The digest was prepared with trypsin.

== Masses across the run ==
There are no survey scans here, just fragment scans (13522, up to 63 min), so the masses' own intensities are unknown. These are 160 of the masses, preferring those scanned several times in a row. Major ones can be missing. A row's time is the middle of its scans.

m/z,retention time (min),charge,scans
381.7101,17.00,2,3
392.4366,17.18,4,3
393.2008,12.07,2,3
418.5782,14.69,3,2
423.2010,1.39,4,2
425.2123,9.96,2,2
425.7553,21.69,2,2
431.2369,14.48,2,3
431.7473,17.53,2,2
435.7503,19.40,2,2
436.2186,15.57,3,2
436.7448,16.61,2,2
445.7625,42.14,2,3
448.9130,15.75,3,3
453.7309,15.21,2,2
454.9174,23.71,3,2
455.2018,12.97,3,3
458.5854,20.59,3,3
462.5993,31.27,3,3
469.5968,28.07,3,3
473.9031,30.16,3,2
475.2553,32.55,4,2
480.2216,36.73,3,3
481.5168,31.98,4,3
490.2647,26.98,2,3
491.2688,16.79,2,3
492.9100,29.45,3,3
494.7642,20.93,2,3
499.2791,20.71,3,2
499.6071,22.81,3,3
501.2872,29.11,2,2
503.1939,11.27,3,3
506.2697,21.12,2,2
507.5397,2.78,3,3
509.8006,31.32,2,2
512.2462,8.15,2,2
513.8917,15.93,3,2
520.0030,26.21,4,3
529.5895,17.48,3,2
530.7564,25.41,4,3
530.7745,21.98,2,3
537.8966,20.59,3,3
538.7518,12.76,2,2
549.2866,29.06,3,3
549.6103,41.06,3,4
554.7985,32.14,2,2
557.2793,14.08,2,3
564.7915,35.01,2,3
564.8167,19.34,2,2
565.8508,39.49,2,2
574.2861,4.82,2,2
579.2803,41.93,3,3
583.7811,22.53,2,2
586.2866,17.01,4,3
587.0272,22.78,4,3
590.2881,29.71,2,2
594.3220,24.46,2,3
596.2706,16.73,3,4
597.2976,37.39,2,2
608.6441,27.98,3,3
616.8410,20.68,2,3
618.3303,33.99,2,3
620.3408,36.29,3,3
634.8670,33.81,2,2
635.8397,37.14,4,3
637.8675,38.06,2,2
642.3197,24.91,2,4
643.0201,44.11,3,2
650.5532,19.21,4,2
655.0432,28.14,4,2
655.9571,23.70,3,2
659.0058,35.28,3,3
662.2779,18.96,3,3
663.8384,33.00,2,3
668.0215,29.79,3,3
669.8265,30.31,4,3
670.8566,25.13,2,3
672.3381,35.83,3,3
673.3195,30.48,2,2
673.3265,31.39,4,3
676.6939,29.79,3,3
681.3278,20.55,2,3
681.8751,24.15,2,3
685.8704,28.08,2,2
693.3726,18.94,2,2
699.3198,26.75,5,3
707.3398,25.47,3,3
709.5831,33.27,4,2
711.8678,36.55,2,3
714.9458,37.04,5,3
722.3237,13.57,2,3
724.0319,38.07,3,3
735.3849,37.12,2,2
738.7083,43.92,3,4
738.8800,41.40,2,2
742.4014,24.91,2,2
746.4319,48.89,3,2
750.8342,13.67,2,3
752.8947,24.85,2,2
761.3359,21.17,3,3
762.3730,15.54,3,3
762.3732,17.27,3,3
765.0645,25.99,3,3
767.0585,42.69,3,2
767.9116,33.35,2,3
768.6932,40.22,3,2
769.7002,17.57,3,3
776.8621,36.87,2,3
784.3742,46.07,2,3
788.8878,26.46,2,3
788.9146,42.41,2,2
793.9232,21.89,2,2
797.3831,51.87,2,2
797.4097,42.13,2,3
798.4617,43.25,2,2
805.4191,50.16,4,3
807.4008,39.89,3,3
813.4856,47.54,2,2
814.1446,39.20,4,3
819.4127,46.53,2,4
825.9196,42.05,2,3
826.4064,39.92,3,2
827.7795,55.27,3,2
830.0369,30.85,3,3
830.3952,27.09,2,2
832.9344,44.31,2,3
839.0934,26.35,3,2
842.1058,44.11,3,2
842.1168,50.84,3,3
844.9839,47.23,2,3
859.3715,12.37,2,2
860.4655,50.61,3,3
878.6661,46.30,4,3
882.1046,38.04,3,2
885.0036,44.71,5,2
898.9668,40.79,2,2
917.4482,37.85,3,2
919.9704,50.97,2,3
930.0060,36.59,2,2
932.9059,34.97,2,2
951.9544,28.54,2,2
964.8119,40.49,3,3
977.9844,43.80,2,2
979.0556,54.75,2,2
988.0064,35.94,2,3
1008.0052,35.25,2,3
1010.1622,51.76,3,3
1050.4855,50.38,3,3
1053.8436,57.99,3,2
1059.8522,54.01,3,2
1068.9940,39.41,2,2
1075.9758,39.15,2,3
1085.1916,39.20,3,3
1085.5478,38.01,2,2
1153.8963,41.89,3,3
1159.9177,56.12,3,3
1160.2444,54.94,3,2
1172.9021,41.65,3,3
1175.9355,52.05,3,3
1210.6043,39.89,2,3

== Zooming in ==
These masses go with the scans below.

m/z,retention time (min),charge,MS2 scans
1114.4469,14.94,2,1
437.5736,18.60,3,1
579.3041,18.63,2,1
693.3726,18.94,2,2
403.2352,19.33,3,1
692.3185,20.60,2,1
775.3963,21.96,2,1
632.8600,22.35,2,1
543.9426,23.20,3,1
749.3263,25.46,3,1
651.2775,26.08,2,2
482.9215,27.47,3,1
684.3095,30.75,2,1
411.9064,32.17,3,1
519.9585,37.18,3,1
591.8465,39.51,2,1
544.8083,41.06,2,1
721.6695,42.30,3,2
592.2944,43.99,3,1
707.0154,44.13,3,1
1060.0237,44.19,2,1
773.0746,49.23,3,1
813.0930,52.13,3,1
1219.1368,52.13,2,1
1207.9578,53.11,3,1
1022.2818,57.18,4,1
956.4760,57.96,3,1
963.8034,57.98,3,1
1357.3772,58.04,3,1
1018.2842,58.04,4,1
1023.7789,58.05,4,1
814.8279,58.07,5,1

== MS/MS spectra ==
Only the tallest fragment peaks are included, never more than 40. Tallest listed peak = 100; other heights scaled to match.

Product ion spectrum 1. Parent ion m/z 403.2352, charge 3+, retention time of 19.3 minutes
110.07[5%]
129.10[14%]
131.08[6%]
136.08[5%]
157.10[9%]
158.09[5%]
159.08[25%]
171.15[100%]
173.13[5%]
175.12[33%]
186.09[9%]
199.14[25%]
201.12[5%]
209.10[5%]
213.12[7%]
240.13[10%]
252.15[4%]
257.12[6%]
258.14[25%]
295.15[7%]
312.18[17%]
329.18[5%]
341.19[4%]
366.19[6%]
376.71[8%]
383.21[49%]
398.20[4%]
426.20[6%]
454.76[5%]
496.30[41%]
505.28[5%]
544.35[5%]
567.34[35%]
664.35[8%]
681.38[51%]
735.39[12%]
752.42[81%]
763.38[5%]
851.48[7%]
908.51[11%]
Annotation: y_1 +R at 175.12, y_2 +H at 312.18, y_3 +A at 383.21, y_4 +L at 496.30, y_5 +A at 567.34, y_6 +N at 681.38, y_6++ at 341.19, y_7 +A at 752.42, y_7++ at 376.71, y_8 +V at 851.48, y_9 +G at 908.51, y_9++ at 454.76, y_10++ +T at 505.28, b_2 +VV at 199.14, y_1-NH3 at 158.09, y_2-NH3 at 295.15, y_3-NH3 at 366.19, y_6-NH3 at 664.35, y_7-NH3 at 735.39, a_2 at 171.15, internal-GV-CO at 129.10, internal-TG-CO at 131.08, internal-GV at 157.10, internal-TG at 159.08, internal-VT-CO at 173.13, internal-AN at 186.09, internal-VT at 201.12, internal-AH at 209.10, internal-VTG-H2O at 240.13, internal-ANA at 257.12, internal-VTG at 258.14, internal-TGVA at 329.18, immonium H at 110.07
Leading candidate: VVTGVANALAHR (confidence 99%)

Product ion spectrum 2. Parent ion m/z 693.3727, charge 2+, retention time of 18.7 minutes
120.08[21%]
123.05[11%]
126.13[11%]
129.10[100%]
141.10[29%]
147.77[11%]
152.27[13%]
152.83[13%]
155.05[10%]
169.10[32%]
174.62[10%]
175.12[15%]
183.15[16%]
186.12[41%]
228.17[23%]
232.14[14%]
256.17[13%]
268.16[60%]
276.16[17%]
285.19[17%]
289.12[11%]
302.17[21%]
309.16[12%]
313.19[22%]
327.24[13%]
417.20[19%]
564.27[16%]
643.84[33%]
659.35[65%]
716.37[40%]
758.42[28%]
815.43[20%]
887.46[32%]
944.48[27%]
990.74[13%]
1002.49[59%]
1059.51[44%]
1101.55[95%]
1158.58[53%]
Annotation: y_1 +R at 175.12, y_2 +G at 232.14, y_6 at 659.35, y_7 +G at 716.37, y_8 +V at 815.43, y_9 +E at 944.48, y_10 +D at 1059.51, y_11 +V at 1158.58, y_12++ +K at 643.84, b_2 +VK at 228.17, b_3 +V at 327.24
Leading candidate: VKVDEVGGE[+57.0215]ALGR (confidence 35%); alternatively VKVD[+57.0215]EVGGEALGR (confidence 20%); alternatively VKVDE[+57.0215]VGGEALGR (confidence 10%); alternatively VK[+57.0215]VDEVGGEALGR (confidence 10%)
Positional isomers that this scan does not fully resolve.

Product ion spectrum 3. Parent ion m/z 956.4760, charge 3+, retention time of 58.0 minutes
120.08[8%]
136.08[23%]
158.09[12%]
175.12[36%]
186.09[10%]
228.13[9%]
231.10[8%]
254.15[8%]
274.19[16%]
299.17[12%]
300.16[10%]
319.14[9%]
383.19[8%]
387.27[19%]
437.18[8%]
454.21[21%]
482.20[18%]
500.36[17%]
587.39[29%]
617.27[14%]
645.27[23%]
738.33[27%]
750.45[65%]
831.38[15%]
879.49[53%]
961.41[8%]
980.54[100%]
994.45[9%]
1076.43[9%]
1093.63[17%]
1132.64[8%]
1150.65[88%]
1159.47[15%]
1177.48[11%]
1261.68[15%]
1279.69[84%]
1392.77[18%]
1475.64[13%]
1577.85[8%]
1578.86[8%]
Annotation: y_1 +R at 175.12, y_2 +V at 274.19, y_3 +L at 387.27, y_4 +L at 500.36, y_5 +S at 587.39, y_6 +Y at 750.45, y_7 +E at 879.49, y_8 +T at 980.54, y_9 +L at 1093.63, y_10 +G at 1150.65, y_11 +E at 1279.69, y_12 +I at 1392.77, y_14 +NA at 1577.85, b_5 at 482.20, b_6 +Y at 645.27, b_9 +STQ at 961.41, b_10 +D at 1076.43, b_11 +T at 1177.48, b_14 +INA at 1475.64, y_1-NH3 at 158.09, y_10-H2O at 1132.64, y_11-H2O at 1261.68, b_11-H2O at 1159.47, a_5 at 454.21, a_6 at 617.27, internal-NA at 186.09, internal-IN at 228.13, internal-TE at 231.10, internal-INA at 299.17, internal-IEG at 300.16, internal-GGGF at 319.14, immonium F at 120.08, immonium Y at 136.08, y_14 iso1 at 1578.86
Leading candidate: YGGGFYSTQDTINAIEGLTEYSLLVR (confidence 99%)

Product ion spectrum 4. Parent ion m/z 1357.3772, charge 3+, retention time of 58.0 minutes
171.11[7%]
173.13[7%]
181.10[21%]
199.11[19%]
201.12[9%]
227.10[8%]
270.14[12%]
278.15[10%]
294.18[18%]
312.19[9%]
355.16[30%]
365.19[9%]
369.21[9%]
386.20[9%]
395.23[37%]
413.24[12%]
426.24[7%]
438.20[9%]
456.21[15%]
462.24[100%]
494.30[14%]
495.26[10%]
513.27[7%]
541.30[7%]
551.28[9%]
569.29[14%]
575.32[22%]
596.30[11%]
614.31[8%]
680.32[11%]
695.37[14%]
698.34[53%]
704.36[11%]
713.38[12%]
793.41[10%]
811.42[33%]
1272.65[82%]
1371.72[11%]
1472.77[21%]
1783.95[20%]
Annotation: y_2 +MK at 278.15, y_3 +S at 365.19, y_4 +P at 462.24, y_5 +I at 575.32, y_6 +E at 704.36, y_11 at 1272.65, y_12 +V at 1371.72, y_13 +T at 1472.77, y_16 +PTI at 1783.95, b_2 +SI at 201.12, b_3-H2O at 270.14, b_4-H2O at 369.21, b_5-H2O at 426.24, b_6-H2O at 513.27, b_7-H2O at 614.31, b_8-H2O at 713.38, a_2 at 173.13, internal-VA at 171.11, internal-PT-H2O at 181.10, internal-PT at 199.11, internal-PE at 227.10, internal-LPT-H2O at 294.18, internal-LPT at 312.19, internal-PEQ at 355.16, internal-NTVA at 386.20, internal-PTIT at 413.24, internal-PEQT at 456.21, internal-PEQTL at 569.29, internal-PEQTLE at 698.34
Leading candidate: SISVGSTVLDLNTVASNIADSELPTITVPEQTLEIPSMK (confidence 90%)

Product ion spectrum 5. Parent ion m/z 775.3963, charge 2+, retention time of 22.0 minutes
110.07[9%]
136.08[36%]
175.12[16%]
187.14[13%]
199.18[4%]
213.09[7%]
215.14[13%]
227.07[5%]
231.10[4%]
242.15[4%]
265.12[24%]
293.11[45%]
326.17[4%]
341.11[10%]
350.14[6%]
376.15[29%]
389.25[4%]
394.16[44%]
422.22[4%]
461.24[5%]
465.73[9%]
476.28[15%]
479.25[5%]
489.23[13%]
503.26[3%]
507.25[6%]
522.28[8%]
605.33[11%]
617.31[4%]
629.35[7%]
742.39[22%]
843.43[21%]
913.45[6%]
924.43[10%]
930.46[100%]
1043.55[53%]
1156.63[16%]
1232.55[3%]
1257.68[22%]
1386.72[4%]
Annotation: y_1 +R at 175.12, y_3 +TI at 389.25, y_4 +S at 476.28, y_5 +E at 605.33, y_6 +H at 742.39, y_7 +T at 843.43, y_7++ at 422.22, y_8 +S at 930.46, y_8++ at 465.73, y_9 +I at 1043.55, y_9++ at 522.28, y_10 +L at 1156.63, y_11 +T at 1257.68, y_11++ at 629.35, y_12 +E at 1386.72, b_2 +YE at 293.11, b_3 +T at 394.16, b_4 +L at 507.25, y_8-NH3 at 913.45, b_3-H2O at 376.15, b_4-H2O at 489.23, a_2 at 265.12, a_4 at 479.25, internal-TL-CO at 187.14, internal-ET-H2O at 213.09, internal-TL at 215.14, internal-ET at 231.10, immonium H at 110.07, immonium Y at 136.08
Leading candidate: YETLISTHESTIR (confidence 99%)

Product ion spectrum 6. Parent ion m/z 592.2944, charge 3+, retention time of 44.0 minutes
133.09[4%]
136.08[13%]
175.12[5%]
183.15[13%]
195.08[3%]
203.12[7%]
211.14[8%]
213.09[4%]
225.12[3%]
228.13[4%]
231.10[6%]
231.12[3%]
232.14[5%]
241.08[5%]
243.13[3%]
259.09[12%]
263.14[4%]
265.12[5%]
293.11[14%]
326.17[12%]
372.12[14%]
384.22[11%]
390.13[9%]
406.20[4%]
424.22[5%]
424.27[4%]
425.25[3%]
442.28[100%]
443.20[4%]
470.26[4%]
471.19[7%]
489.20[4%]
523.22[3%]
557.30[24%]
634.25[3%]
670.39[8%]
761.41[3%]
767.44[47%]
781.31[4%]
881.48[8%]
Annotation: y_1 +R at 175.12, y_2 +G at 232.14, y_4 +PL at 442.28, y_5 +D at 557.30, y_6 +L at 670.39, y_7 +P at 767.44, y_7++ at 384.22, y_8 +N at 881.48, b_2 +EE at 259.09, b_3 +M at 390.13, b_4 +V at 489.20, b_6 +YE at 781.31, y_4-H2O at 424.27, y_4-NH3 at 425.25, b_2-H2O at 241.08, b_3-H2O at 372.12, b_4-H2O at 471.19, b_5-H2O at 634.25, a_2 at 231.10, internal-PL-CO at 183.15, internal-MV-CO at 203.12, internal-PL at 211.14, internal-DP at 213.09, internal-EL-H2O at 225.12, internal-LN at 228.13, internal-MV at 231.12, internal-EL at 243.13, internal-VY at 263.14, internal-YE-CO at 265.12, internal-YE at 293.11, internal-PLD at 326.17, internal-YEL at 406.20, internal-EMVY at 523.22, immonium Y at 136.08
Leading candidate: EEMVYELNPLDPLGR (confidence 99%)

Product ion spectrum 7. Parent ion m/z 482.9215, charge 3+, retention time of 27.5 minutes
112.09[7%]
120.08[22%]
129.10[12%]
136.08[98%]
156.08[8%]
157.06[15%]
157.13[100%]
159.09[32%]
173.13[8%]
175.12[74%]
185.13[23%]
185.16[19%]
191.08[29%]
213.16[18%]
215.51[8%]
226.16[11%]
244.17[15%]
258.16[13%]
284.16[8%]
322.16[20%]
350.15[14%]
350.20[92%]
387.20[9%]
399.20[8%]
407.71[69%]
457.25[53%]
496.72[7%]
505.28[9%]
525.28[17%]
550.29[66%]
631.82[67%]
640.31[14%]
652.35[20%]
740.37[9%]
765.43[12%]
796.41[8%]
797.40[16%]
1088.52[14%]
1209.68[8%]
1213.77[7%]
Annotation: y_1 +R at 175.12, y_3 +PD at 387.20, y_6++ +GRV at 350.20, y_7++ +N[+0.9840] at 407.71, y_8++ +V at 457.25, y_9++ +W at 550.29, y_10++ +Y at 631.82, b_2 +AL at 185.13, y_7-H2O at 796.41, y_7-NH3 at 797.40, y_7-NH3++ at 399.20, a_2 at 157.13, internal-YW-CO at 322.16, internal-YW at 350.15, immonium R-NH3 at 112.09, immonium Y at 136.08, immonium W at 159.09
Leading candidate: ALYWVN[+0.9840]GRVPDR (confidence 99%)

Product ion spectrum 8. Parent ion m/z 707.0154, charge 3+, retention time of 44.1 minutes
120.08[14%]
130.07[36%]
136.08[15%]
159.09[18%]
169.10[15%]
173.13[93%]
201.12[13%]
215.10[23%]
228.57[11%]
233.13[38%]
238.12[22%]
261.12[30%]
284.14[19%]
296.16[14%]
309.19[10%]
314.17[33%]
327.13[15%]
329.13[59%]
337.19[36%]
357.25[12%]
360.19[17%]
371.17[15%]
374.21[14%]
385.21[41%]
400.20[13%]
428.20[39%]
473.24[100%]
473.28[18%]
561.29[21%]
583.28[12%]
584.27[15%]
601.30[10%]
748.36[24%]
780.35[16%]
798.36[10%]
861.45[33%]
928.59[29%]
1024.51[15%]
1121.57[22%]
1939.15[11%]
Annotation: y_4 at 473.24, y_5 +Q at 601.30, y_6 +F at 748.36, y_7 +L at 861.45, y_8 +Y at 1024.51, y_9 +P at 1121.57, y_9++ at 561.29, b_2 +SI at 201.12, y_5-H2O at 583.28, y_5-NH3 at 584.27, a_2 at 173.13, internal-PA at 169.10, internal-PY-CO at 233.13, internal-PY at 261.12, internal-PW at 284.14, internal-PND at 327.13, internal-PAC[+57.0215] at 329.13, internal-PWS at 371.17, internal-PYL at 374.21, internal-PAC[+57.0215]V at 428.20, immonium F at 120.08, immonium Y at 136.08, immonium W at 159.09
Leading candidate: SIPAC[+57.0215]VPWSPYLFQPNDK (confidence 90%)

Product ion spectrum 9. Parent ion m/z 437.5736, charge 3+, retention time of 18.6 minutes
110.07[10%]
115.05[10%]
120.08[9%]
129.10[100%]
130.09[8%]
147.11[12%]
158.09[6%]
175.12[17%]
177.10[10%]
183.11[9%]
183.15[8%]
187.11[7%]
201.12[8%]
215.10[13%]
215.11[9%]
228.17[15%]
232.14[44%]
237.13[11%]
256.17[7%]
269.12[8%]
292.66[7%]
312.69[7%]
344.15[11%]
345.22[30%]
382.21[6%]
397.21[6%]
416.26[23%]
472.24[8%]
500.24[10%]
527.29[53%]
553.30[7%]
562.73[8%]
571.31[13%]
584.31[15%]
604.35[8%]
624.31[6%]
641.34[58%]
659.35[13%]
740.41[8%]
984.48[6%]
Annotation: y_1 +R at 175.12, y_2 +G at 232.14, y_3 +L at 345.22, y_4 +A at 416.26, y_5 +E[-18.0106] at 527.29, y_6 +G at 584.31, y_6++ at 292.66, y_7 +G at 641.34, y_8 +V at 740.41, y_10 +DE at 984.48, b_2 +VK at 228.17, b_5 +VDE at 571.31, y_1-NH3 at 158.09, y_2-NH3 at 215.11, y_7-NH3 at 624.31, b_5-H2O at 553.30, internal-GG at 115.05, internal-VD-CO at 187.11, internal-VD at 215.10, internal-VDE at 344.15, internal-KVDE at 472.24
Leading candidate: VKVDEVGGE[-18.0106]ALGR (confidence 90%)

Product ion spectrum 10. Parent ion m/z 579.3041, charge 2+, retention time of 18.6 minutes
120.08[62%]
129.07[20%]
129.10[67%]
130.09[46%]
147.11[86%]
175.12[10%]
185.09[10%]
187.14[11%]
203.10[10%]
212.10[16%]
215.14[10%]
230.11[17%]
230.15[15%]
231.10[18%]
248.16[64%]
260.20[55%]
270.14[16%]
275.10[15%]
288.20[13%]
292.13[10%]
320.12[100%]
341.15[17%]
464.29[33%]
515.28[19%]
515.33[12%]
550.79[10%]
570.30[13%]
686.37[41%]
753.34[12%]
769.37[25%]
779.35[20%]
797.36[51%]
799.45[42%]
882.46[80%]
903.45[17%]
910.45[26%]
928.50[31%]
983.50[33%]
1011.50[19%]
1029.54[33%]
Annotation: no assignments
Leading candidate: none found

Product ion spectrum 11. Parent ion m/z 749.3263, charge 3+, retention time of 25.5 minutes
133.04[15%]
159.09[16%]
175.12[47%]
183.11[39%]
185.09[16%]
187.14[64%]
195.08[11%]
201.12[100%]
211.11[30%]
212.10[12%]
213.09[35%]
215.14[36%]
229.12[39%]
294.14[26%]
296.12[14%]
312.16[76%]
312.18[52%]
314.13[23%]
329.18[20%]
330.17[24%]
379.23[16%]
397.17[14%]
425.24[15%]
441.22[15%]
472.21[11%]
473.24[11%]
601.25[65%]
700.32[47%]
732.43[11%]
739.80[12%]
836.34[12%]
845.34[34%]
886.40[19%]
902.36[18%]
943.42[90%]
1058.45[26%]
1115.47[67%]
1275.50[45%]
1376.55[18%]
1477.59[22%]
Annotation: y_1 +R at 175.12, y_2 +H at 312.18, y_3 +E at 441.22, y_4 +C[+57.0215] at 601.25, y_5 +V at 700.32, y_6 +W at 886.40, y_7 +G at 943.42, y_7++ at 472.21, y_8 +N[+0.9840] at 1058.45, y_9 +G at 1115.47, y_10 +C[+57.0215] at 1275.50, y_11 +T at 1376.55, y_12 +T at 1477.59, y_14++ +PD at 845.34, y_15++ +N at 902.36, b_2 +EV at 229.12, b_3 +T at 330.17, y_14-H2O++ at 836.34, b_2-H2O at 211.11, b_3-H2O at 312.16, b_4-H2O at 425.24, a_2 at 201.12, internal-PD-CO at 185.09, internal-TI-CO at 187.14, internal-NP at 212.10, internal-PD at 213.09, internal-TI at 215.14, internal-PDT-H2O at 296.12, internal-PDT at 314.13, internal-TIN at 329.18, immonium C(cam) at 133.04, immonium W at 159.09
Leading candidate: EVTINPDTTC[+57.0215]GN[+0.9840]GWVC[+57.0215]EHR (confidence 99%)

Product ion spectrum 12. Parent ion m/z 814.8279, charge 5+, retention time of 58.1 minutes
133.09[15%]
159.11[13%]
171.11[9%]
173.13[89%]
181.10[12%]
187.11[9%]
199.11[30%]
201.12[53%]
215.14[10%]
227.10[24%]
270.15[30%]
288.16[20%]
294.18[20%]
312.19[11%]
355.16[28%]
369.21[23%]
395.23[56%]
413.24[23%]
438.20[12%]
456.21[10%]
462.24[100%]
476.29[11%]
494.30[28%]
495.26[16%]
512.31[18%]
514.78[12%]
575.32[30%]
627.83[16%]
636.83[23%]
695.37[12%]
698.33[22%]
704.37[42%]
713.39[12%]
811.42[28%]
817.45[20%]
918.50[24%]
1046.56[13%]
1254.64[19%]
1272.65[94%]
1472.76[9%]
Same neutral mass as scan 4, in a different charge state and at about the same time. The peaks in common include that scan's b_2, y_4, y_5, y_6, y_11 and y_13.
Annotation: y_4 at 462.24, y_5 +I at 575.32, y_6 +E at 704.37, y_7 +L at 817.45, y_8 +T at 918.50, y_9 +Q at 1046.56, y_11 +PE at 1272.65, y_11++ at 636.83, y_13 +TV at 1472.76, b_2 +SI at 201.12, b_3 +S at 288.16, y_9-H2O++ at 514.78, y_11-H2O at 1254.64, y_11-H2O++ at 627.83, b_3-H2O at 270.15, b_4-H2O at 369.21, b_8-H2O at 713.39, a_2 at 173.13, precursor-NH3^5 at 811.42, internal-SV-CO at 159.11, internal-VA at 171.11, internal-PT-H2O at 181.10, internal-SV at 187.11, internal-PT at 199.11, internal-TI at 215.14, internal-PE at 227.10, internal-LPT-H2O at 294.18, internal-LPT at 312.19, internal-PEQ at 355.16, internal-PTIT at 413.24, internal-PEQT at 456.21, internal-PTITV at 512.31, internal-PEQTLE at 698.33
Leading candidate: SISVGSTVLDLNTVASNIADSELPTITVPEQTLEIPSMK (confidence 90%)

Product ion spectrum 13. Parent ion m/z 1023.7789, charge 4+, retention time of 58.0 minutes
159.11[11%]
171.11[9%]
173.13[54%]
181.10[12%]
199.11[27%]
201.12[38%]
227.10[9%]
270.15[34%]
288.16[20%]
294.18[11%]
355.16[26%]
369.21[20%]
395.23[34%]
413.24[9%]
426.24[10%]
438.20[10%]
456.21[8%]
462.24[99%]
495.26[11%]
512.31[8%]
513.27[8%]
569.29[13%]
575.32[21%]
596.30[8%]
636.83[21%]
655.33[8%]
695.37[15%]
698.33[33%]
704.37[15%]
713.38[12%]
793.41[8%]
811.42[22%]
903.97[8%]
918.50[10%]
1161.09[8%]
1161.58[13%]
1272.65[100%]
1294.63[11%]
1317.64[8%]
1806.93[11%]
Annotation: y_4 at 462.24, y_5 +I at 575.32, y_6 +E at 704.37, y_8 +TL at 918.50, y_11 +PE[+21.9819]Q at 1294.63, y_21++ at 1161.09, b_2 +SI at 201.12, b_3 +S at 288.16, b_3-H2O at 270.15, b_4-H2O at 369.21, b_5-H2O at 426.24, b_6-H2O at 513.27, b_8-H2O at 713.38, a_2 at 173.13, internal-VA at 171.11, internal-PT-H2O at 181.10, internal-PT at 199.11, internal-PTIT at 413.24, internal-PTITV at 512.31, y_21++ iso1 at 1161.58
Leading candidate: SISVGSTVLDLNTVASNIADSELPTITVPEQTLEIPSMK with a sodium ion in place of a proton (+21.982 Da); the site is not settled (confidence 40%)

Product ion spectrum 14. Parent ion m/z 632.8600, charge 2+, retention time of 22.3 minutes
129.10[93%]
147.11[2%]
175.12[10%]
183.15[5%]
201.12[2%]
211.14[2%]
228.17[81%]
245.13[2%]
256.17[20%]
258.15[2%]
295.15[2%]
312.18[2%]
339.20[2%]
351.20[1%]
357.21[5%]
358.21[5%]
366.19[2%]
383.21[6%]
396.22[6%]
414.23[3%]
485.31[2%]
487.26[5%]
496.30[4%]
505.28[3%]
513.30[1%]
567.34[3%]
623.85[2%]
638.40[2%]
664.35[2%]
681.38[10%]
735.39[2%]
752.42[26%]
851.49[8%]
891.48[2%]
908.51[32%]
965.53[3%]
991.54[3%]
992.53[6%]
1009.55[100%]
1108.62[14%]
Against scan 1, the neutral mass is about 57.02 Da heavier. The peaks in common include scan 1's y_3, y_4, y_5, y_6, y_7, y_8, y_9 and y_10++. Moved by the same mass: that scan's b_2 to 256.17.
Annotation: y_1 +R at 175.12, y_2 +H at 312.18, y_3 +A at 383.21, y_4 +L at 496.30, y_5 +A at 567.34, y_6 +N at 681.38, y_7 +A at 752.42, y_8 +V at 851.49, y_9 +G at 908.51, y_10 +T at 1009.55, y_10++ at 505.28, y_11 +V at 1108.62, b_2 +[+57.0215]-VV at 256.17, b_3 +T at 357.21, b_4 +G at 414.23, b_5 +V at 513.30, y_2-NH3 at 295.15, y_3-NH3 at 366.19, y_6-NH3 at 664.35, y_7-NH3 at 735.39, y_9-NH3 at 891.48, y_10-H2O at 991.54, y_10-NH3 at 992.53, b_3-H2O at 339.20, b_4-H2O at 396.22, a_1 at 129.10, a_2 at 228.17, a_5 at 485.31, precursor-H2O++ at 623.85, internal-VT at 201.12, internal-VTG at 258.15
Leading candidate: [+57.0215]-VVTGVANALAHR (confidence 80%)

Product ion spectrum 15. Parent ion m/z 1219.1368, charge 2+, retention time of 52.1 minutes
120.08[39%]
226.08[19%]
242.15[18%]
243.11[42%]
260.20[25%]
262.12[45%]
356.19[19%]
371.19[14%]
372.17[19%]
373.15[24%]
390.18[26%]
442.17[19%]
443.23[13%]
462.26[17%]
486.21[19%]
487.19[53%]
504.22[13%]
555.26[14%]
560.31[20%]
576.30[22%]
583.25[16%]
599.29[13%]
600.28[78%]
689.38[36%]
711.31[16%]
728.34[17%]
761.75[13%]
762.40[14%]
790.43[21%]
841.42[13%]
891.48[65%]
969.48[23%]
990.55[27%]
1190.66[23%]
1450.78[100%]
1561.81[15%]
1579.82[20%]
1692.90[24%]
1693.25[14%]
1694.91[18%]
Annotation: y_2 +LK at 260.20, y_4 +SD at 462.26, y_5 +N at 576.30, y_6 +L at 689.38, y_7 +T at 790.43, y_8 +T at 891.48, y_9 +V at 990.55, y_11 +SL at 1190.66, y_13 +PY at 1450.78, y_14 +E at 1579.82, y_15 +L at 1692.90, b_2 +QN at 243.11, b_3 +F at 390.18, b_4 +N at 504.22, y_14-H2O at 1561.81, b_2-NH3 at 226.08, b_3-H2O at 372.17, b_3-NH3 at 373.15, b_4-H2O at 486.21, b_4-NH3 at 487.19, b_5-H2O at 599.29, b_5-NH3 at 600.28, b_6-NH3 at 728.34, b_7-NH3 at 841.42, b_8-H2O at 969.48, internal-LQ at 242.15, internal-NF at 262.12, internal-NLQ at 356.19, internal-QLE at 371.19, internal-PYSLV at 560.31, immonium F at 120.08
Leading candidate: QNFNLQLEPYSLVTTLNSDLK (confidence 99%)

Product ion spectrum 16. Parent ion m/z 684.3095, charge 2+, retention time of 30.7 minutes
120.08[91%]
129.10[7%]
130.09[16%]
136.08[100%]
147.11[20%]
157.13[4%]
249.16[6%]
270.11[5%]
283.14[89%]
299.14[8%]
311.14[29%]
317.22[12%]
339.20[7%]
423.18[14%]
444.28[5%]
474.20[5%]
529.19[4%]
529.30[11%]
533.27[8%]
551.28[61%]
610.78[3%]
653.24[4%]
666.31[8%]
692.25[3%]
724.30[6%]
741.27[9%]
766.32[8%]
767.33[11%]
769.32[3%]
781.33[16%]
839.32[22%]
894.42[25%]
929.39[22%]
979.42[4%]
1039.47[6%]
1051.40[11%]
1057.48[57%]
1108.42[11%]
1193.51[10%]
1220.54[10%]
Annotation: y_1 +K at 147.11, y_3 +GL at 317.22, y_5 +PD at 529.30, y_7 +D[+21.9819]D at 781.33, y_8 +I at 894.42, y_9 +Y at 1057.48, y_10 +Y at 1220.54, y_10++ at 610.78, b_2 +FY at 311.14, b_3 +Y at 474.20, b_5 +ID[+21.9819] at 724.30, b_6 +D at 839.32, b_8 +PD at 1051.40, b_9 +G at 1108.42, y_1-H2O at 129.10, y_1-NH3 at 130.09, y_9-H2O at 1039.47, a_2 at 283.14, internal-PDG at 270.11, internal-YID[+21.9819]D at 529.19, immonium F at 120.08, immonium Y at 136.08
Leading candidate: FYYIDDPDGLK, carrying a sodium ion in place of a proton (+21.982 Da) at an undetermined site (confidence 90%)

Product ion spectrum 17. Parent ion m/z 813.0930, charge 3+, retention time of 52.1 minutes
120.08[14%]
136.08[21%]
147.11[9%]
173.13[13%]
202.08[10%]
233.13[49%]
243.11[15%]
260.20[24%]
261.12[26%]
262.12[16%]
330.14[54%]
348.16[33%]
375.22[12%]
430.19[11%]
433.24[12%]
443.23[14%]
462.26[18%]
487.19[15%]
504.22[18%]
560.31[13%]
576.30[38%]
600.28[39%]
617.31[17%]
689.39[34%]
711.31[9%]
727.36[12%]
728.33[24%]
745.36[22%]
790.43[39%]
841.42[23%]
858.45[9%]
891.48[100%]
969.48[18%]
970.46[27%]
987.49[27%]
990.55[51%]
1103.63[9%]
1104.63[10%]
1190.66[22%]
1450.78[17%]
Same neutral mass as scan 15, at another charge and at about the same time. Shared peaks include that scan's y_4, y_5, y_6, y_7, y_8, y_9, y_11 and y_13.
Annotation: y_1 +K at 147.11, y_2 +L at 260.20, y_3 +D at 375.22, y_4 +S at 462.26, y_5 +N at 576.30, y_6 +L at 689.39, y_7 +T at 790.43, y_8 +T at 891.48, y_9 +V at 990.55, y_10 +L at 1103.63, y_11 +S at 1190.66, y_13 +PY at 1450.78, b_2 +QN at 243.11, b_4 +FN at 504.22, b_5 +L at 617.31, b_6 +Q at 745.36, b_7 +L at 858.45, b_8 +E at 987.49, b_4-NH3 at 487.19, b_5-NH3 at 600.28, b_6-H2O at 727.36, b_6-NH3 at 728.33, b_7-NH3 at 841.42, b_8-H2O at 969.48, b_8-NH3 at 970.46, internal-NS at 202.08, internal-PY-CO at 233.13, internal-PY at 261.12, internal-NF at 262.12, internal-PYS-H2O at 330.14, internal-PYS at 348.16, internal-LNSD at 430.19, internal-PYSLV at 560.31, immonium F at 120.08, immonium Y at 136.08, y_10 iso1 at 1104.63
Leading candidate: QNFNLQLEPYSLVTTLNSDLK (confidence 99%)

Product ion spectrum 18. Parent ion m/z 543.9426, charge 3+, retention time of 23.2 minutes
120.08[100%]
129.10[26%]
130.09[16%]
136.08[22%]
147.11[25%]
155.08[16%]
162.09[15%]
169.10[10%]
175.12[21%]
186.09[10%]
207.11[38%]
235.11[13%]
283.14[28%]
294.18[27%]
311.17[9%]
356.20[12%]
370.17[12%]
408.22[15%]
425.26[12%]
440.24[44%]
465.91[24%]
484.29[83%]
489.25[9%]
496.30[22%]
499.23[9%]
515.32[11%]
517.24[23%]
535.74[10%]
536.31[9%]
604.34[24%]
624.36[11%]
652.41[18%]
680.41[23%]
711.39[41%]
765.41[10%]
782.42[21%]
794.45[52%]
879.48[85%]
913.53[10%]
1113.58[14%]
Annotation: y_1 +R at 175.12, y_3 +HL at 425.26, y_4 +A at 496.30, y_5 +Q at 624.36, y_6 +S at 711.39, y_6++ at 356.20, y_7 +A at 782.42, y_8 +P at 879.48, y_8++ at 440.24, y_10 +SF at 1113.58, y_13+++ +PGQ at 465.91, b_2 +FS at 235.11, b_5 +PGQ at 517.24, b_5-H2O at 499.23, a_2 at 207.11, a_5 at 489.25, internal-PG at 155.08, internal-PA at 169.10, internal-GQ at 186.09, internal-PGQ at 283.14, internal-SPGQ at 370.17, immonium F at 120.08
Leading candidate: FSPGQSFPASQAHLR (confidence 99%)

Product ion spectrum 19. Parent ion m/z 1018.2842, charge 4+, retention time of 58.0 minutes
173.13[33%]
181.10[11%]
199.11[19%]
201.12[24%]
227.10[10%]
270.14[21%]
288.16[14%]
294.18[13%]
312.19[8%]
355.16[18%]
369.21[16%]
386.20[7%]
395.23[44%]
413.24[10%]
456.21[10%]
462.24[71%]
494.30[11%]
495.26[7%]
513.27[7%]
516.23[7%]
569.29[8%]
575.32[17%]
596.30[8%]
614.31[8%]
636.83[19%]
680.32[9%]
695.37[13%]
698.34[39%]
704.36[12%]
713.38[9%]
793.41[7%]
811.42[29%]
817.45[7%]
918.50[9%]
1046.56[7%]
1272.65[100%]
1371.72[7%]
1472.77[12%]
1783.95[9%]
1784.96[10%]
The same neutral mass as scan 4, in a different charge state and at about the same time. The peaks in common include that scan's b_2, y_4, y_5, y_6, y_11, y_12, y_13 and y_16.
Annotation: y_4 at 462.24, y_5 +I at 575.32, y_6 +E at 704.36, y_7 +L at 817.45, y_8 +T at 918.50, y_9 +Q at 1046.56, y_11 +PE at 1272.65, y_11++ at 636.83, y_12 +V at 1371.72, y_13 +T at 1472.77, y_16 +PTI at 1783.95, b_2 +SI at 201.12, b_3 +S at 288.16, b_3-H2O at 270.14, b_4-H2O at 369.21, b_6-H2O at 513.27, b_7-H2O at 614.31, b_8-H2O at 713.38, a_2 at 173.13, internal-PT-H2O at 181.10, internal-PT at 199.11, internal-PE at 227.10, internal-LPT-H2O at 294.18, internal-LPT at 312.19, internal-PEQ at 355.16, internal-NTVA at 386.20, internal-PTIT at 413.24, internal-PEQT at 456.21, internal-PEQTL at 569.29, internal-PEQTLE at 698.34, y_16 iso1 at 1784.96
Leading candidate: SISVGSTVLDLNTVASNIADSELPTITVPEQTLEIPSMK (confidence 90%)

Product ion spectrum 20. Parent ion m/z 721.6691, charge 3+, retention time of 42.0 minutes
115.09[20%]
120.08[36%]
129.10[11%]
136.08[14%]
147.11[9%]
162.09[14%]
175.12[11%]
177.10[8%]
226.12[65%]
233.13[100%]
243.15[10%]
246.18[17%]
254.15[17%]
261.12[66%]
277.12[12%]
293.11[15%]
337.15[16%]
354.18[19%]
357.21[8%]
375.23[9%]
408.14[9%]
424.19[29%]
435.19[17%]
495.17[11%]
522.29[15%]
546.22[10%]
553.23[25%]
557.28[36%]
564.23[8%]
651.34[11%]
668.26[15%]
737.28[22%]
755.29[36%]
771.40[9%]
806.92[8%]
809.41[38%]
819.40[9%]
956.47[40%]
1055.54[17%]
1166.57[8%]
Annotation: y_1 +K at 147.11, y_2 +V at 246.18, y_3 +E at 375.23, y_4 +F at 522.29, y_5 +E at 651.34, y_7 +SA at 809.41, y_8 +F at 956.47, y_9 +V at 1055.54, b_2 +[+26.0157]-AY at 261.12, b_3 +Y at 424.19, b_4 +E at 553.23, b_5 +D at 668.26, b_6 +S at 755.29, y_1-H2O at 129.10, y_3-H2O at 357.21, y_10-NH3 at 1166.57, b_6-H2O at 737.28, a_2 at 233.13, internal-PQ at 226.12, internal-EF at 277.12, internal-YE at 293.11, internal-PQQ at 354.18, internal-YED at 408.14, internal-FSAE at 435.19, internal-YEDS at 495.17, immonium F at 120.08, immonium Y at 136.08
Leading candidate: [+26.0157]-AYYEDSPQQVFSAEFEVK (confidence 90%)

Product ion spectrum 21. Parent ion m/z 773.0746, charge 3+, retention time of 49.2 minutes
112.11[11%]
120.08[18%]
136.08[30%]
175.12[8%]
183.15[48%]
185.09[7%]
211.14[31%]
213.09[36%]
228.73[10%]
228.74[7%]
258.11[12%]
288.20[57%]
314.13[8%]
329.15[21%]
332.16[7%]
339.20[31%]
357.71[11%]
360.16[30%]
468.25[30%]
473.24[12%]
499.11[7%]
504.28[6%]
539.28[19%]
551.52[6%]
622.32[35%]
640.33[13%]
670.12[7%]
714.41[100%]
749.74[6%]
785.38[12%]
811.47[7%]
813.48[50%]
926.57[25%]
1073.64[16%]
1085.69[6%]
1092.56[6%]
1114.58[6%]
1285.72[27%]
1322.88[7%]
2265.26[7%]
Annotation: y_1 +R at 175.12, y_2 +L at 288.20, y_4 +TD at 504.28, y_6 +PL at 714.41, y_6++ at 357.71, y_7 +V at 813.48, y_8 +I at 926.57, y_9 +F at 1073.64, y_11 +PD at 1285.72, b_2 +[+26.0157]-AL at 211.14, b_3 +Q at 339.20, b_4 +E at 468.25, b_5 +A at 539.28, b_6 +T at 640.33, b_6-H2O at 622.32, b_7-H2O at 785.38, a_2 at 183.15, internal-PD-CO at 185.09, internal-PD at 213.09, internal-QE at 258.11, internal-TPD at 314.13, internal-QEA at 329.15, internal-PDF at 360.16, internal-PDFI at 473.24, immonium F at 120.08, immonium Y at 136.08
Leading candidate: [+26.0157]-ALQEATYQTPDFIVPLTDLR (confidence 90%)

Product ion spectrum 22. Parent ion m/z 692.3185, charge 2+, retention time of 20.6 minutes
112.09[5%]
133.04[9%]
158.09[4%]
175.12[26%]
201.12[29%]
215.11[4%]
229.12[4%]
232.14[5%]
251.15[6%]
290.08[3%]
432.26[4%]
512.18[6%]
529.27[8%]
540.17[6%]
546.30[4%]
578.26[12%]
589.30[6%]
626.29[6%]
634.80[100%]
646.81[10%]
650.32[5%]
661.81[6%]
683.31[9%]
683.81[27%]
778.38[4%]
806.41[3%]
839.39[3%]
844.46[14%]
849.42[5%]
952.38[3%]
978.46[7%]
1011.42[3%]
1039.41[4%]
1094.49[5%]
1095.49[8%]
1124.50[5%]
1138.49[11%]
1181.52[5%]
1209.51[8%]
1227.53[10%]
Annotation: y_1 +R at 175.12, y_2 +G at 232.14, y_4 +SL at 432.26, y_5 +N at 546.30, y_8 +AQV at 844.46, y_10++ +C[+57.0215]E[+21.9819] at 578.26, y_11++ +I at 634.80, b_2 +DI at 229.12, b_4 +C[+57.0215]E[+21.9819] at 540.17, b_8 at 952.38, b_9 +S at 1039.41, b_11 +LG at 1209.51, y_1-NH3 at 158.09, y_2-NH3 at 215.11, y_5-NH3 at 529.27, y_9-NH3 at 978.46, y_10-NH3 at 1138.49, y_11-NH3++ at 626.29, a_2 at 201.12, a_4 at 512.18, a_9 at 1011.42, a_11 at 1181.52, precursor-H2O++ at 683.31, precursor-NH3++ at 683.81, immonium R-NH3 at 112.09, immonium C(cam) at 133.04
Leading candidate: DIC[+57.0215]EAQVNSLGR with a sodium ion in place of a proton (+21.982 Da); the site is not settled (confidence 90%)

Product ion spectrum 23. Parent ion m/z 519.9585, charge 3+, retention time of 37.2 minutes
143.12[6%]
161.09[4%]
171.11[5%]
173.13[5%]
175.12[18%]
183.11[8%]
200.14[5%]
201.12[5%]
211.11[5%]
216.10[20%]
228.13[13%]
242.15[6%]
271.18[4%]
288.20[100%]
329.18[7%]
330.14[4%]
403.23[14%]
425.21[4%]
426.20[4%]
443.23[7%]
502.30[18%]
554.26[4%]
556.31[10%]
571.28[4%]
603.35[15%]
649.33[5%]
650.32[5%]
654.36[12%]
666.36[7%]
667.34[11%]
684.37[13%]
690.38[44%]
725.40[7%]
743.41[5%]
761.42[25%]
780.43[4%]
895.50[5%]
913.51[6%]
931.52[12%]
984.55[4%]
Annotation: y_1 +R at 175.12, y_2 +I at 288.20, y_3 +D at 403.23, y_4 +V at 502.30, y_5 +T at 603.35, y_6 +S at 690.38, y_7 +A at 761.42, y_9 +GL at 931.52, b_2 +LN at 228.13, b_3 +T at 329.18, b_4 +N at 443.23, b_5 +I at 556.31, b_7 +AG at 684.37, y_2-NH3 at 271.18, y_7-H2O at 743.41, y_9-H2O at 913.51, y_10-H2O at 984.55, b_2-NH3 at 211.11, b_4-H2O at 425.21, b_4-NH3 at 426.20, b_7-H2O at 666.36, b_7-NH3 at 667.34, b_8-NH3 at 780.43, a_2 at 200.14, internal-GL-CO at 143.12, internal-GL at 171.11, internal-TV-CO at 173.13, internal-TV-H2O at 183.11, internal-TV at 201.12, internal-NT at 216.10, internal-IAG at 242.15, internal-NTN at 330.14
Leading candidate: LNTNIAGLASTVDIR (confidence 99%)

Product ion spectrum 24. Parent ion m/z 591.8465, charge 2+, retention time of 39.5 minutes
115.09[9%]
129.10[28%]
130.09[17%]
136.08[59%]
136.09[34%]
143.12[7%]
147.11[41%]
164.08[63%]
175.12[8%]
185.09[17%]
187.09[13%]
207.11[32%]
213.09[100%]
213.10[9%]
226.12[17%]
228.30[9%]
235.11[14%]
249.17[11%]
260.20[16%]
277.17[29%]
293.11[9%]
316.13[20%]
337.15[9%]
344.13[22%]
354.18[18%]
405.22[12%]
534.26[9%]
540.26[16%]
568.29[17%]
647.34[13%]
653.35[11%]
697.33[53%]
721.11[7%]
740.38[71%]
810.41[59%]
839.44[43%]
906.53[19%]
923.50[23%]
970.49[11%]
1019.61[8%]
Annotation: y_1 +K at 147.11, y_2 +L at 260.20, y_8 at 906.53, y_9 +L at 1019.61, b_1 +[+26.0157]-H at 164.08, b_2 +L at 277.17, b_4 +GA at 405.22, b_5 +Y at 568.29, b_6 +E at 697.33, b_7 +L at 810.41, b_8 +L at 923.50, y_1-H2O at 129.10, y_1-NH3 at 130.09, a_1 at 136.09, a_2 at 249.17, internal-AY-CO at 207.11, internal-AY at 235.11, internal-YE at 293.11, immonium Y at 136.08
Leading candidate: [+26.0157]-HLGAYELLLK (confidence 85%)

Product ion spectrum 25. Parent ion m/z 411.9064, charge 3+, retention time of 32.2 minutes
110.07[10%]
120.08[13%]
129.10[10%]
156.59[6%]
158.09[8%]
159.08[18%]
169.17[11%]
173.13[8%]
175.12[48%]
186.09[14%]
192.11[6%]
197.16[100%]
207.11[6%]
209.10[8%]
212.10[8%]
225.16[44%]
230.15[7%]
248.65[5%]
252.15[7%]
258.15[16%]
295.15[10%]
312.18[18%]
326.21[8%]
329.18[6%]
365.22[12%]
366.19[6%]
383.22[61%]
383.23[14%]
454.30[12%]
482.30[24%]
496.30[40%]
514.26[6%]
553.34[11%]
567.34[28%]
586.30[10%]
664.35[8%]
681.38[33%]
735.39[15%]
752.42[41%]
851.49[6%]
Relative to scan 1, this peptide measures about 26.01 Da heavier. Recurring here: that scan's y_1, y_2, y_3, y_4, y_5, y_6 and y_7. Moved by the same mass: scan 1's b_2 to 225.16.
Annotation: y_1 +R at 175.12, y_2 +H at 312.18, y_2++ at 156.59, y_3 +A at 383.22, y_3++ at 192.11, y_4 +L at 496.30, y_4++ at 248.65, y_5 +A at 567.34, y_6 +N at 681.38, y_7 +A at 752.42, b_2 +[+26.0157]-VV at 225.16, b_3 +T at 326.21, b_4 +G at 383.23, b_5 +V at 482.30, b_6 +A at 553.34, y_1-NH3 at 158.09, y_2-NH3 at 295.15, y_3-NH3 at 366.19, y_6-NH3 at 664.35, y_7-NH3 at 735.39, b_4-H2O at 365.22, a_2 at 197.16, a_5 at 454.30, internal-TG at 159.08, internal-AN at 186.09, internal-AH at 209.10, internal-VTG at 258.15, internal-TGVA at 329.18, immonium H at 110.07
Leading candidate: [+26.0157]-VVTGVANALAHR (confidence 90%)

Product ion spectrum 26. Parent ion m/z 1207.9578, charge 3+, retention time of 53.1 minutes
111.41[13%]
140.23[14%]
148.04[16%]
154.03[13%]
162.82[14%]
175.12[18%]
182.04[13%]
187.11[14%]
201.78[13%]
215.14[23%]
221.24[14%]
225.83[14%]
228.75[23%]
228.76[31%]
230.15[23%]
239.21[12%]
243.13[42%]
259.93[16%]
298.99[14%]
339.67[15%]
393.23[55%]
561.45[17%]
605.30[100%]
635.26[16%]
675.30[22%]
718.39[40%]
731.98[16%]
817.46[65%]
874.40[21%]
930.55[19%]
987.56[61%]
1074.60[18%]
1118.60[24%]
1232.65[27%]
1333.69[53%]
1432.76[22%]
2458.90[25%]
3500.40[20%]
Annotation: y_1 +R at 175.12, y_3 +FA at 393.23, y_5 +PD at 605.30, y_6 +I at 718.39, y_7 +V at 817.46, y_8 +I at 930.55, y_9 +G at 987.56, y_10 +M at 1118.60, y_11 +N at 1232.65, y_12 +T at 1333.69, y_13 +V at 1432.76, b_2 +LE at 243.13, b_6 at 675.30, b_8 +QA at 874.40, a_2 at 215.14, internal-SV at 187.11, internal-TK at 230.15
Leading candidate: LEVADM[+15.9949]QAELVTKPSVSVEFVTNMGIVIPDFAR (confidence 90%)

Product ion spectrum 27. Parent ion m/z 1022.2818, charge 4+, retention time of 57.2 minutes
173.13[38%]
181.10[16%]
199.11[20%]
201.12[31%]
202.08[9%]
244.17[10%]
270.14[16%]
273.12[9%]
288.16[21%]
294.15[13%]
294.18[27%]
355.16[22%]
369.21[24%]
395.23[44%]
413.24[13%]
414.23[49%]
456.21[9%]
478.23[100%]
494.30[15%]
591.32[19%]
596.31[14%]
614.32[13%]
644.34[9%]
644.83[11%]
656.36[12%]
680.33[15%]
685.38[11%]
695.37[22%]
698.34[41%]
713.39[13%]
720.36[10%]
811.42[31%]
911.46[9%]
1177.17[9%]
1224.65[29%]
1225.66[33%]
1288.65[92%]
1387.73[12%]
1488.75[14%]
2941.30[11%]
Relative to scan 4, the neutral mass is about 15.99 Da heavier. The peaks in common include scan 4's b_2. Shifted by that mass: that scan's y_2 to 294.15, y_4 to 478.23, y_5 to 591.32, y_6 to 720.36, y_11 to 1288.65.
Annotation: y_2 +M[+15.9949]K at 294.15, y_4 +PS at 478.23, y_5 +I at 591.32, y_6 +E at 720.36, y_10++ at 596.31, y_11 +P at 1288.65, y_11++ at 644.83, y_12 +V at 1387.73, y_13 +T at 1488.75, b_2 +SI at 201.12, b_3 +S at 288.16, y_4-CH4SO at 414.23, y_6-CH4SO at 656.36, y_11-CH4SO at 1224.65, b_3-H2O at 270.14, b_4-H2O at 369.21, b_7-H2O at 614.32, b_8-H2O at 713.39, a_2 at 173.13, internal-PT-H2O at 181.10, internal-PT at 199.11, internal-SN at 202.08, internal-ASN at 273.12, internal-PEQ at 355.16, internal-PTIT at 413.24, internal-PEQT at 456.21, internal-PEQTLE at 698.34, y_11-CH4SO iso1 at 1225.66
Leading candidate: SISVGSTVLDLNTVASNIADSELPTITVPEQTLEIPSM[+15.9949]K (confidence 90%)

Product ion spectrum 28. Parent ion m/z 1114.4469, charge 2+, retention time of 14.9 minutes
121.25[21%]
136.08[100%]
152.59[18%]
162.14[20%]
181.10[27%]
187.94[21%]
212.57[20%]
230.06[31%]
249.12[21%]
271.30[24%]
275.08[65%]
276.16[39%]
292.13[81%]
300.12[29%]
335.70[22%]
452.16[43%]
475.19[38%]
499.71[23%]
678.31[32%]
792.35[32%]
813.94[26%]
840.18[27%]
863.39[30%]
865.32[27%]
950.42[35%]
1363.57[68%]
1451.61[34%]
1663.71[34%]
Annotation: y_2 +EK at 276.16, y_5 +C[+57.0215]IE at 678.31, y_6 +N at 792.35, y_7 +A at 863.39, y_8 +S at 950.42, y_12 at 1363.57, b_2 +YQ at 292.13, b_3 +C[+57.0215] at 452.16, b_7 at 865.32, internal-C[+57.0215]N at 275.08, internal-PDS at 300.12, immonium Y at 136.08
Leading candidate: YQC[+57.0215]NPDSPDSNSANC[+57.0215]IEEK (confidence 90%)

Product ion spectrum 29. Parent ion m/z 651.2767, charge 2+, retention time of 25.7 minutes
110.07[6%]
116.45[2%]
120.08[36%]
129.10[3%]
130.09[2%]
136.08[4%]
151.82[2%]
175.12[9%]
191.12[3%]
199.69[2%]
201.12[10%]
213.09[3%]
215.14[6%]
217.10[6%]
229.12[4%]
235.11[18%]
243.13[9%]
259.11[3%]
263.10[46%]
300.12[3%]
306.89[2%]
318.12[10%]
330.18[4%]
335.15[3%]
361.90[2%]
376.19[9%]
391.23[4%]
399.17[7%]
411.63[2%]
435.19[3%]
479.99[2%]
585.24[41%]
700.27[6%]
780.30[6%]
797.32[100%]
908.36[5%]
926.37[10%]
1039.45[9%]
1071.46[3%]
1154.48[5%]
Annotation: y_1 +R at 175.12, y_2 +C[+57.0215] at 335.15, y_4 +SY at 585.24, y_5 +D at 700.27, y_6 +P at 797.32, y_6++ at 399.17, y_7 +E at 926.37, y_8 +L at 1039.45, y_9 +D at 1154.48, b_2 +FD at 263.10, b_3 +L at 376.19, y_2-NH3 at 318.12, y_6-NH3 at 780.30, y_7-H2O at 908.36, a_2 at 235.11, internal-DL-CO at 201.12, internal-PD at 213.09, internal-LE-CO at 215.14, internal-DL at 229.12, internal-LE at 243.13, internal-PDS at 300.12, immonium F at 120.08, immonium Y at 136.08
Leading candidate: FDLEPDSYC[+57.0215]R (confidence 99%)

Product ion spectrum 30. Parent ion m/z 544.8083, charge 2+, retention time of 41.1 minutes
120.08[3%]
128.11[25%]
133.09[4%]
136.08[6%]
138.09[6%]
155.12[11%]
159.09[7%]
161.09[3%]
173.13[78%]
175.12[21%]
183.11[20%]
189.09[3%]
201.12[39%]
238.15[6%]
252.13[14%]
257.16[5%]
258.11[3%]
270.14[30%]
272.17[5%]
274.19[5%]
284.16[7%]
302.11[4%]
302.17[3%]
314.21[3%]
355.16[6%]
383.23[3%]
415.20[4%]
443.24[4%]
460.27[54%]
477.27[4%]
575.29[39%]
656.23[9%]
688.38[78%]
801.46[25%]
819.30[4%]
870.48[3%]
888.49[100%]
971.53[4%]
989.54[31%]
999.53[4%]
Annotation: y_1 +R at 175.12, y_2 +V at 274.19, y_3 +W at 460.27, y_4 +D at 575.29, y_5 +L at 688.38, y_6 +I at 801.46, y_7 +S at 888.49, y_8 +T at 989.54, b_2 +VT at 201.12, y_2-NH3 at 257.16, y_3-NH3 at 443.24, y_7-H2O at 870.48, y_8-H2O at 971.53, b_2-H2O at 183.11, b_3-H2O at 270.14, b_4-H2O at 383.23, a_2 at 173.13, internal-TS-CO at 161.09, internal-TS at 189.09, internal-TSI-H2O at 284.16, internal-DW at 302.11, internal-TSI at 302.17, internal-SIL at 314.21, internal-LDW at 415.20, immonium W at 159.09
Leading candidate: VTSILDWVR (confidence 99%)

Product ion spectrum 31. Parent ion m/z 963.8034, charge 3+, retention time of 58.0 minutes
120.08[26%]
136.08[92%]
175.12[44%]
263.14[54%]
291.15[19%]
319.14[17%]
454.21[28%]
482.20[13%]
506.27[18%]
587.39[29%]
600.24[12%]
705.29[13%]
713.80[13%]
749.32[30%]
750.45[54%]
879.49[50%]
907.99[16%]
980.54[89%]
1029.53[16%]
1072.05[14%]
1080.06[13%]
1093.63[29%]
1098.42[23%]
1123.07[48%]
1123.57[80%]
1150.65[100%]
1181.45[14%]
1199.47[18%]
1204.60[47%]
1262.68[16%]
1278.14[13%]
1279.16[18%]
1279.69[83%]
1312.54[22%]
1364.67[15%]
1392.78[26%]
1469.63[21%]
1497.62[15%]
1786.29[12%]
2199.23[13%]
Relative to scan 3, this peptide measures about 21.98 Da heavier. Recurring here: that scan's y_5, y_6, y_7, y_8, y_9, y_10, y_11 and y_12. Shifted by that mass: that scan's b_10 to 1098.42, b_11 to 1199.47, b_14 to 1497.62.
Annotation: y_1 +R at 175.12, y_5 at 587.39, y_6 +Y at 750.45, y_7 +E at 879.49, y_8 +T at 980.54, y_9 +L at 1093.63, y_10 +G at 1150.65, y_11 +E at 1279.69, y_12 +I at 1392.78, y_20++ at 1123.07, y_21++ +Y at 1204.60, y_22++ +F at 1278.14, b_5 at 482.20, b_10 at 1098.42, b_11 +T at 1199.47, b_12 +I at 1312.54, b_14 +NA at 1497.62, b_11-H2O at 1181.45, a_5 at 454.21, a_14 at 1469.63, internal-GGGF at 319.14, immonium F at 120.08, immonium Y at 136.08, y_20++ iso1 at 1123.57
Leading candidate: YGGGFYSTQDTINAIEGLTEYSLLVR with a sodium ion in place of a proton (+21.982 Da); the site is not settled (confidence 90%)

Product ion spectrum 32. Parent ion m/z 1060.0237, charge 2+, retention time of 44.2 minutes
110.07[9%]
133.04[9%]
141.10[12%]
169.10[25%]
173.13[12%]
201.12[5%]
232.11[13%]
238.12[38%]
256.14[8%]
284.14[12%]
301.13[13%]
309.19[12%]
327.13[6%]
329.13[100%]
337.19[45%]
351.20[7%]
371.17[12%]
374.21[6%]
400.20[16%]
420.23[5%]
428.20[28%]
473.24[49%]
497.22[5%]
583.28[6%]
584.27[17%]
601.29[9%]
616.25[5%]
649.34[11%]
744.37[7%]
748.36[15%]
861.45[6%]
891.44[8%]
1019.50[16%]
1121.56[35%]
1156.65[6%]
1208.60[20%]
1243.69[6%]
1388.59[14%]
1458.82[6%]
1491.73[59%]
The same neutral mass as scan 8, at another charge and at about the same time. Recurring here: that scan's b_2, y_4, y_5, y_6, y_7 and y_9.
Annotation: y_4 at 473.24, y_5 +Q at 601.29, y_6 +F at 748.36, y_7 +L at 861.45, y_9 +PY at 1121.56, y_10 +S at 1208.60, y_12 +PW at 1491.73, b_2 +SI at 201.12, y_5-H2O at 583.28, y_5-NH3 at 584.27, b_4-H2O at 351.20, a_2 at 173.13, internal-PND at 327.13, internal-PAC[+57.0215] at 329.13, internal-PWS at 371.17, internal-PYL at 374.21, internal-PAC[+57.0215]V at 428.20, internal-PYLFQ at 649.34, internal-PWSPYL at 744.37, immonium C(cam) at 133.04
Leading candidate: SIPAC[+57.0215]VPWSPYLFQPNDK (confidence 90%)

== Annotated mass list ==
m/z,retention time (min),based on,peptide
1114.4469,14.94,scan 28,YQC[+57.0215]NPDSPDSNSANC[+57.0215]IEEK
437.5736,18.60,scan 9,VKVDEVGGE[-18.0106]ALGR
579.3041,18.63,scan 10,unlabelled
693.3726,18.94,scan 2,VKVDEVGGE[+57.0215]ALGR (only a guess)
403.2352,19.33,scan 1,VVTGVANALAHR
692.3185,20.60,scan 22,"DIC[+57.0215]EAQVNSLGR and a sodium ion in place of a proton (+21.982 Da), position not fixed by the fragments"
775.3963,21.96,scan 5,YETLISTHESTIR
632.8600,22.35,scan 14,[+57.0215]-VVTGVANALAHR (uncertain)
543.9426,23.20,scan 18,FSPGQSFPASQAHLR
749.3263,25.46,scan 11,EVTINPDTTC[+57.0215]GN[+0.9840]GWVC[+57.0215]EHR
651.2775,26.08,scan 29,FDLEPDSYC[+57.0215]R
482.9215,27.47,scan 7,ALYWVN[+0.9840]GRVPDR
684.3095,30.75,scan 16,"FYYIDDPDGLK, carrying a sodium ion in place of a proton (+21.982 Da) at an undetermined site"
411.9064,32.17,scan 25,[+26.0157]-VVTGVANALAHR
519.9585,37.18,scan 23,LNTNIAGLASTVDIR
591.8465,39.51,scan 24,[+26.0157]-HLGAYELLLK
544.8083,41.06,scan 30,VTSILDWVR
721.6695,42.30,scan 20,[+26.0157]-AYYEDSPQQVFSAEFEVK
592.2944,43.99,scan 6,EEMVYELNPLDPLGR
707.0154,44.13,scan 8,SIPAC[+57.0215]VPWSPYLFQPNDK
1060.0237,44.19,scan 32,SIPAC[+57.0215]VPWSPYLFQPNDK
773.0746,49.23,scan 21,[+26.0157]-ALQEATYQTPDFIVPLTDLR
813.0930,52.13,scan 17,QNFNLQLEPYSLVTTLNSDLK
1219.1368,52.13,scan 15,QNFNLQLEPYSLVTTLNSDLK
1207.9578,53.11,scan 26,LEVADM[+15.9949]QAELVTKPSVSVEFVTNMGIVIPDFAR
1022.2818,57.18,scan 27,SISVGSTVLDLNTVASNIADSELPTITVPEQTLEIPSM[+15.9949]K
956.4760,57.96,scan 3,YGGGFYSTQDTINAIEGLTEYSLLVR
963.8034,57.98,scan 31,YGGGFYSTQDTINAIEGLTEYSLLVR with a sodium ion in place of a proton (+21.982 Da); the site is not settled
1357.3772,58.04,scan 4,SISVGSTVLDLNTVASNIADSELPTITVPEQTLEIPSMK
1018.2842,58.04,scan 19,SISVGSTVLDLNTVASNIADSELPTITVPEQTLEIPSMK
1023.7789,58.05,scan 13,SISVGSTVLDLNTVASNIADSELPTITVPEQTLEIPSMK with a sodium ion in place of a proton (+21.982 Da); the site is not settled (only a guess)
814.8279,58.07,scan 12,SISVGSTVLDLNTVASNIADSELPTITVPEQTLEIPSMK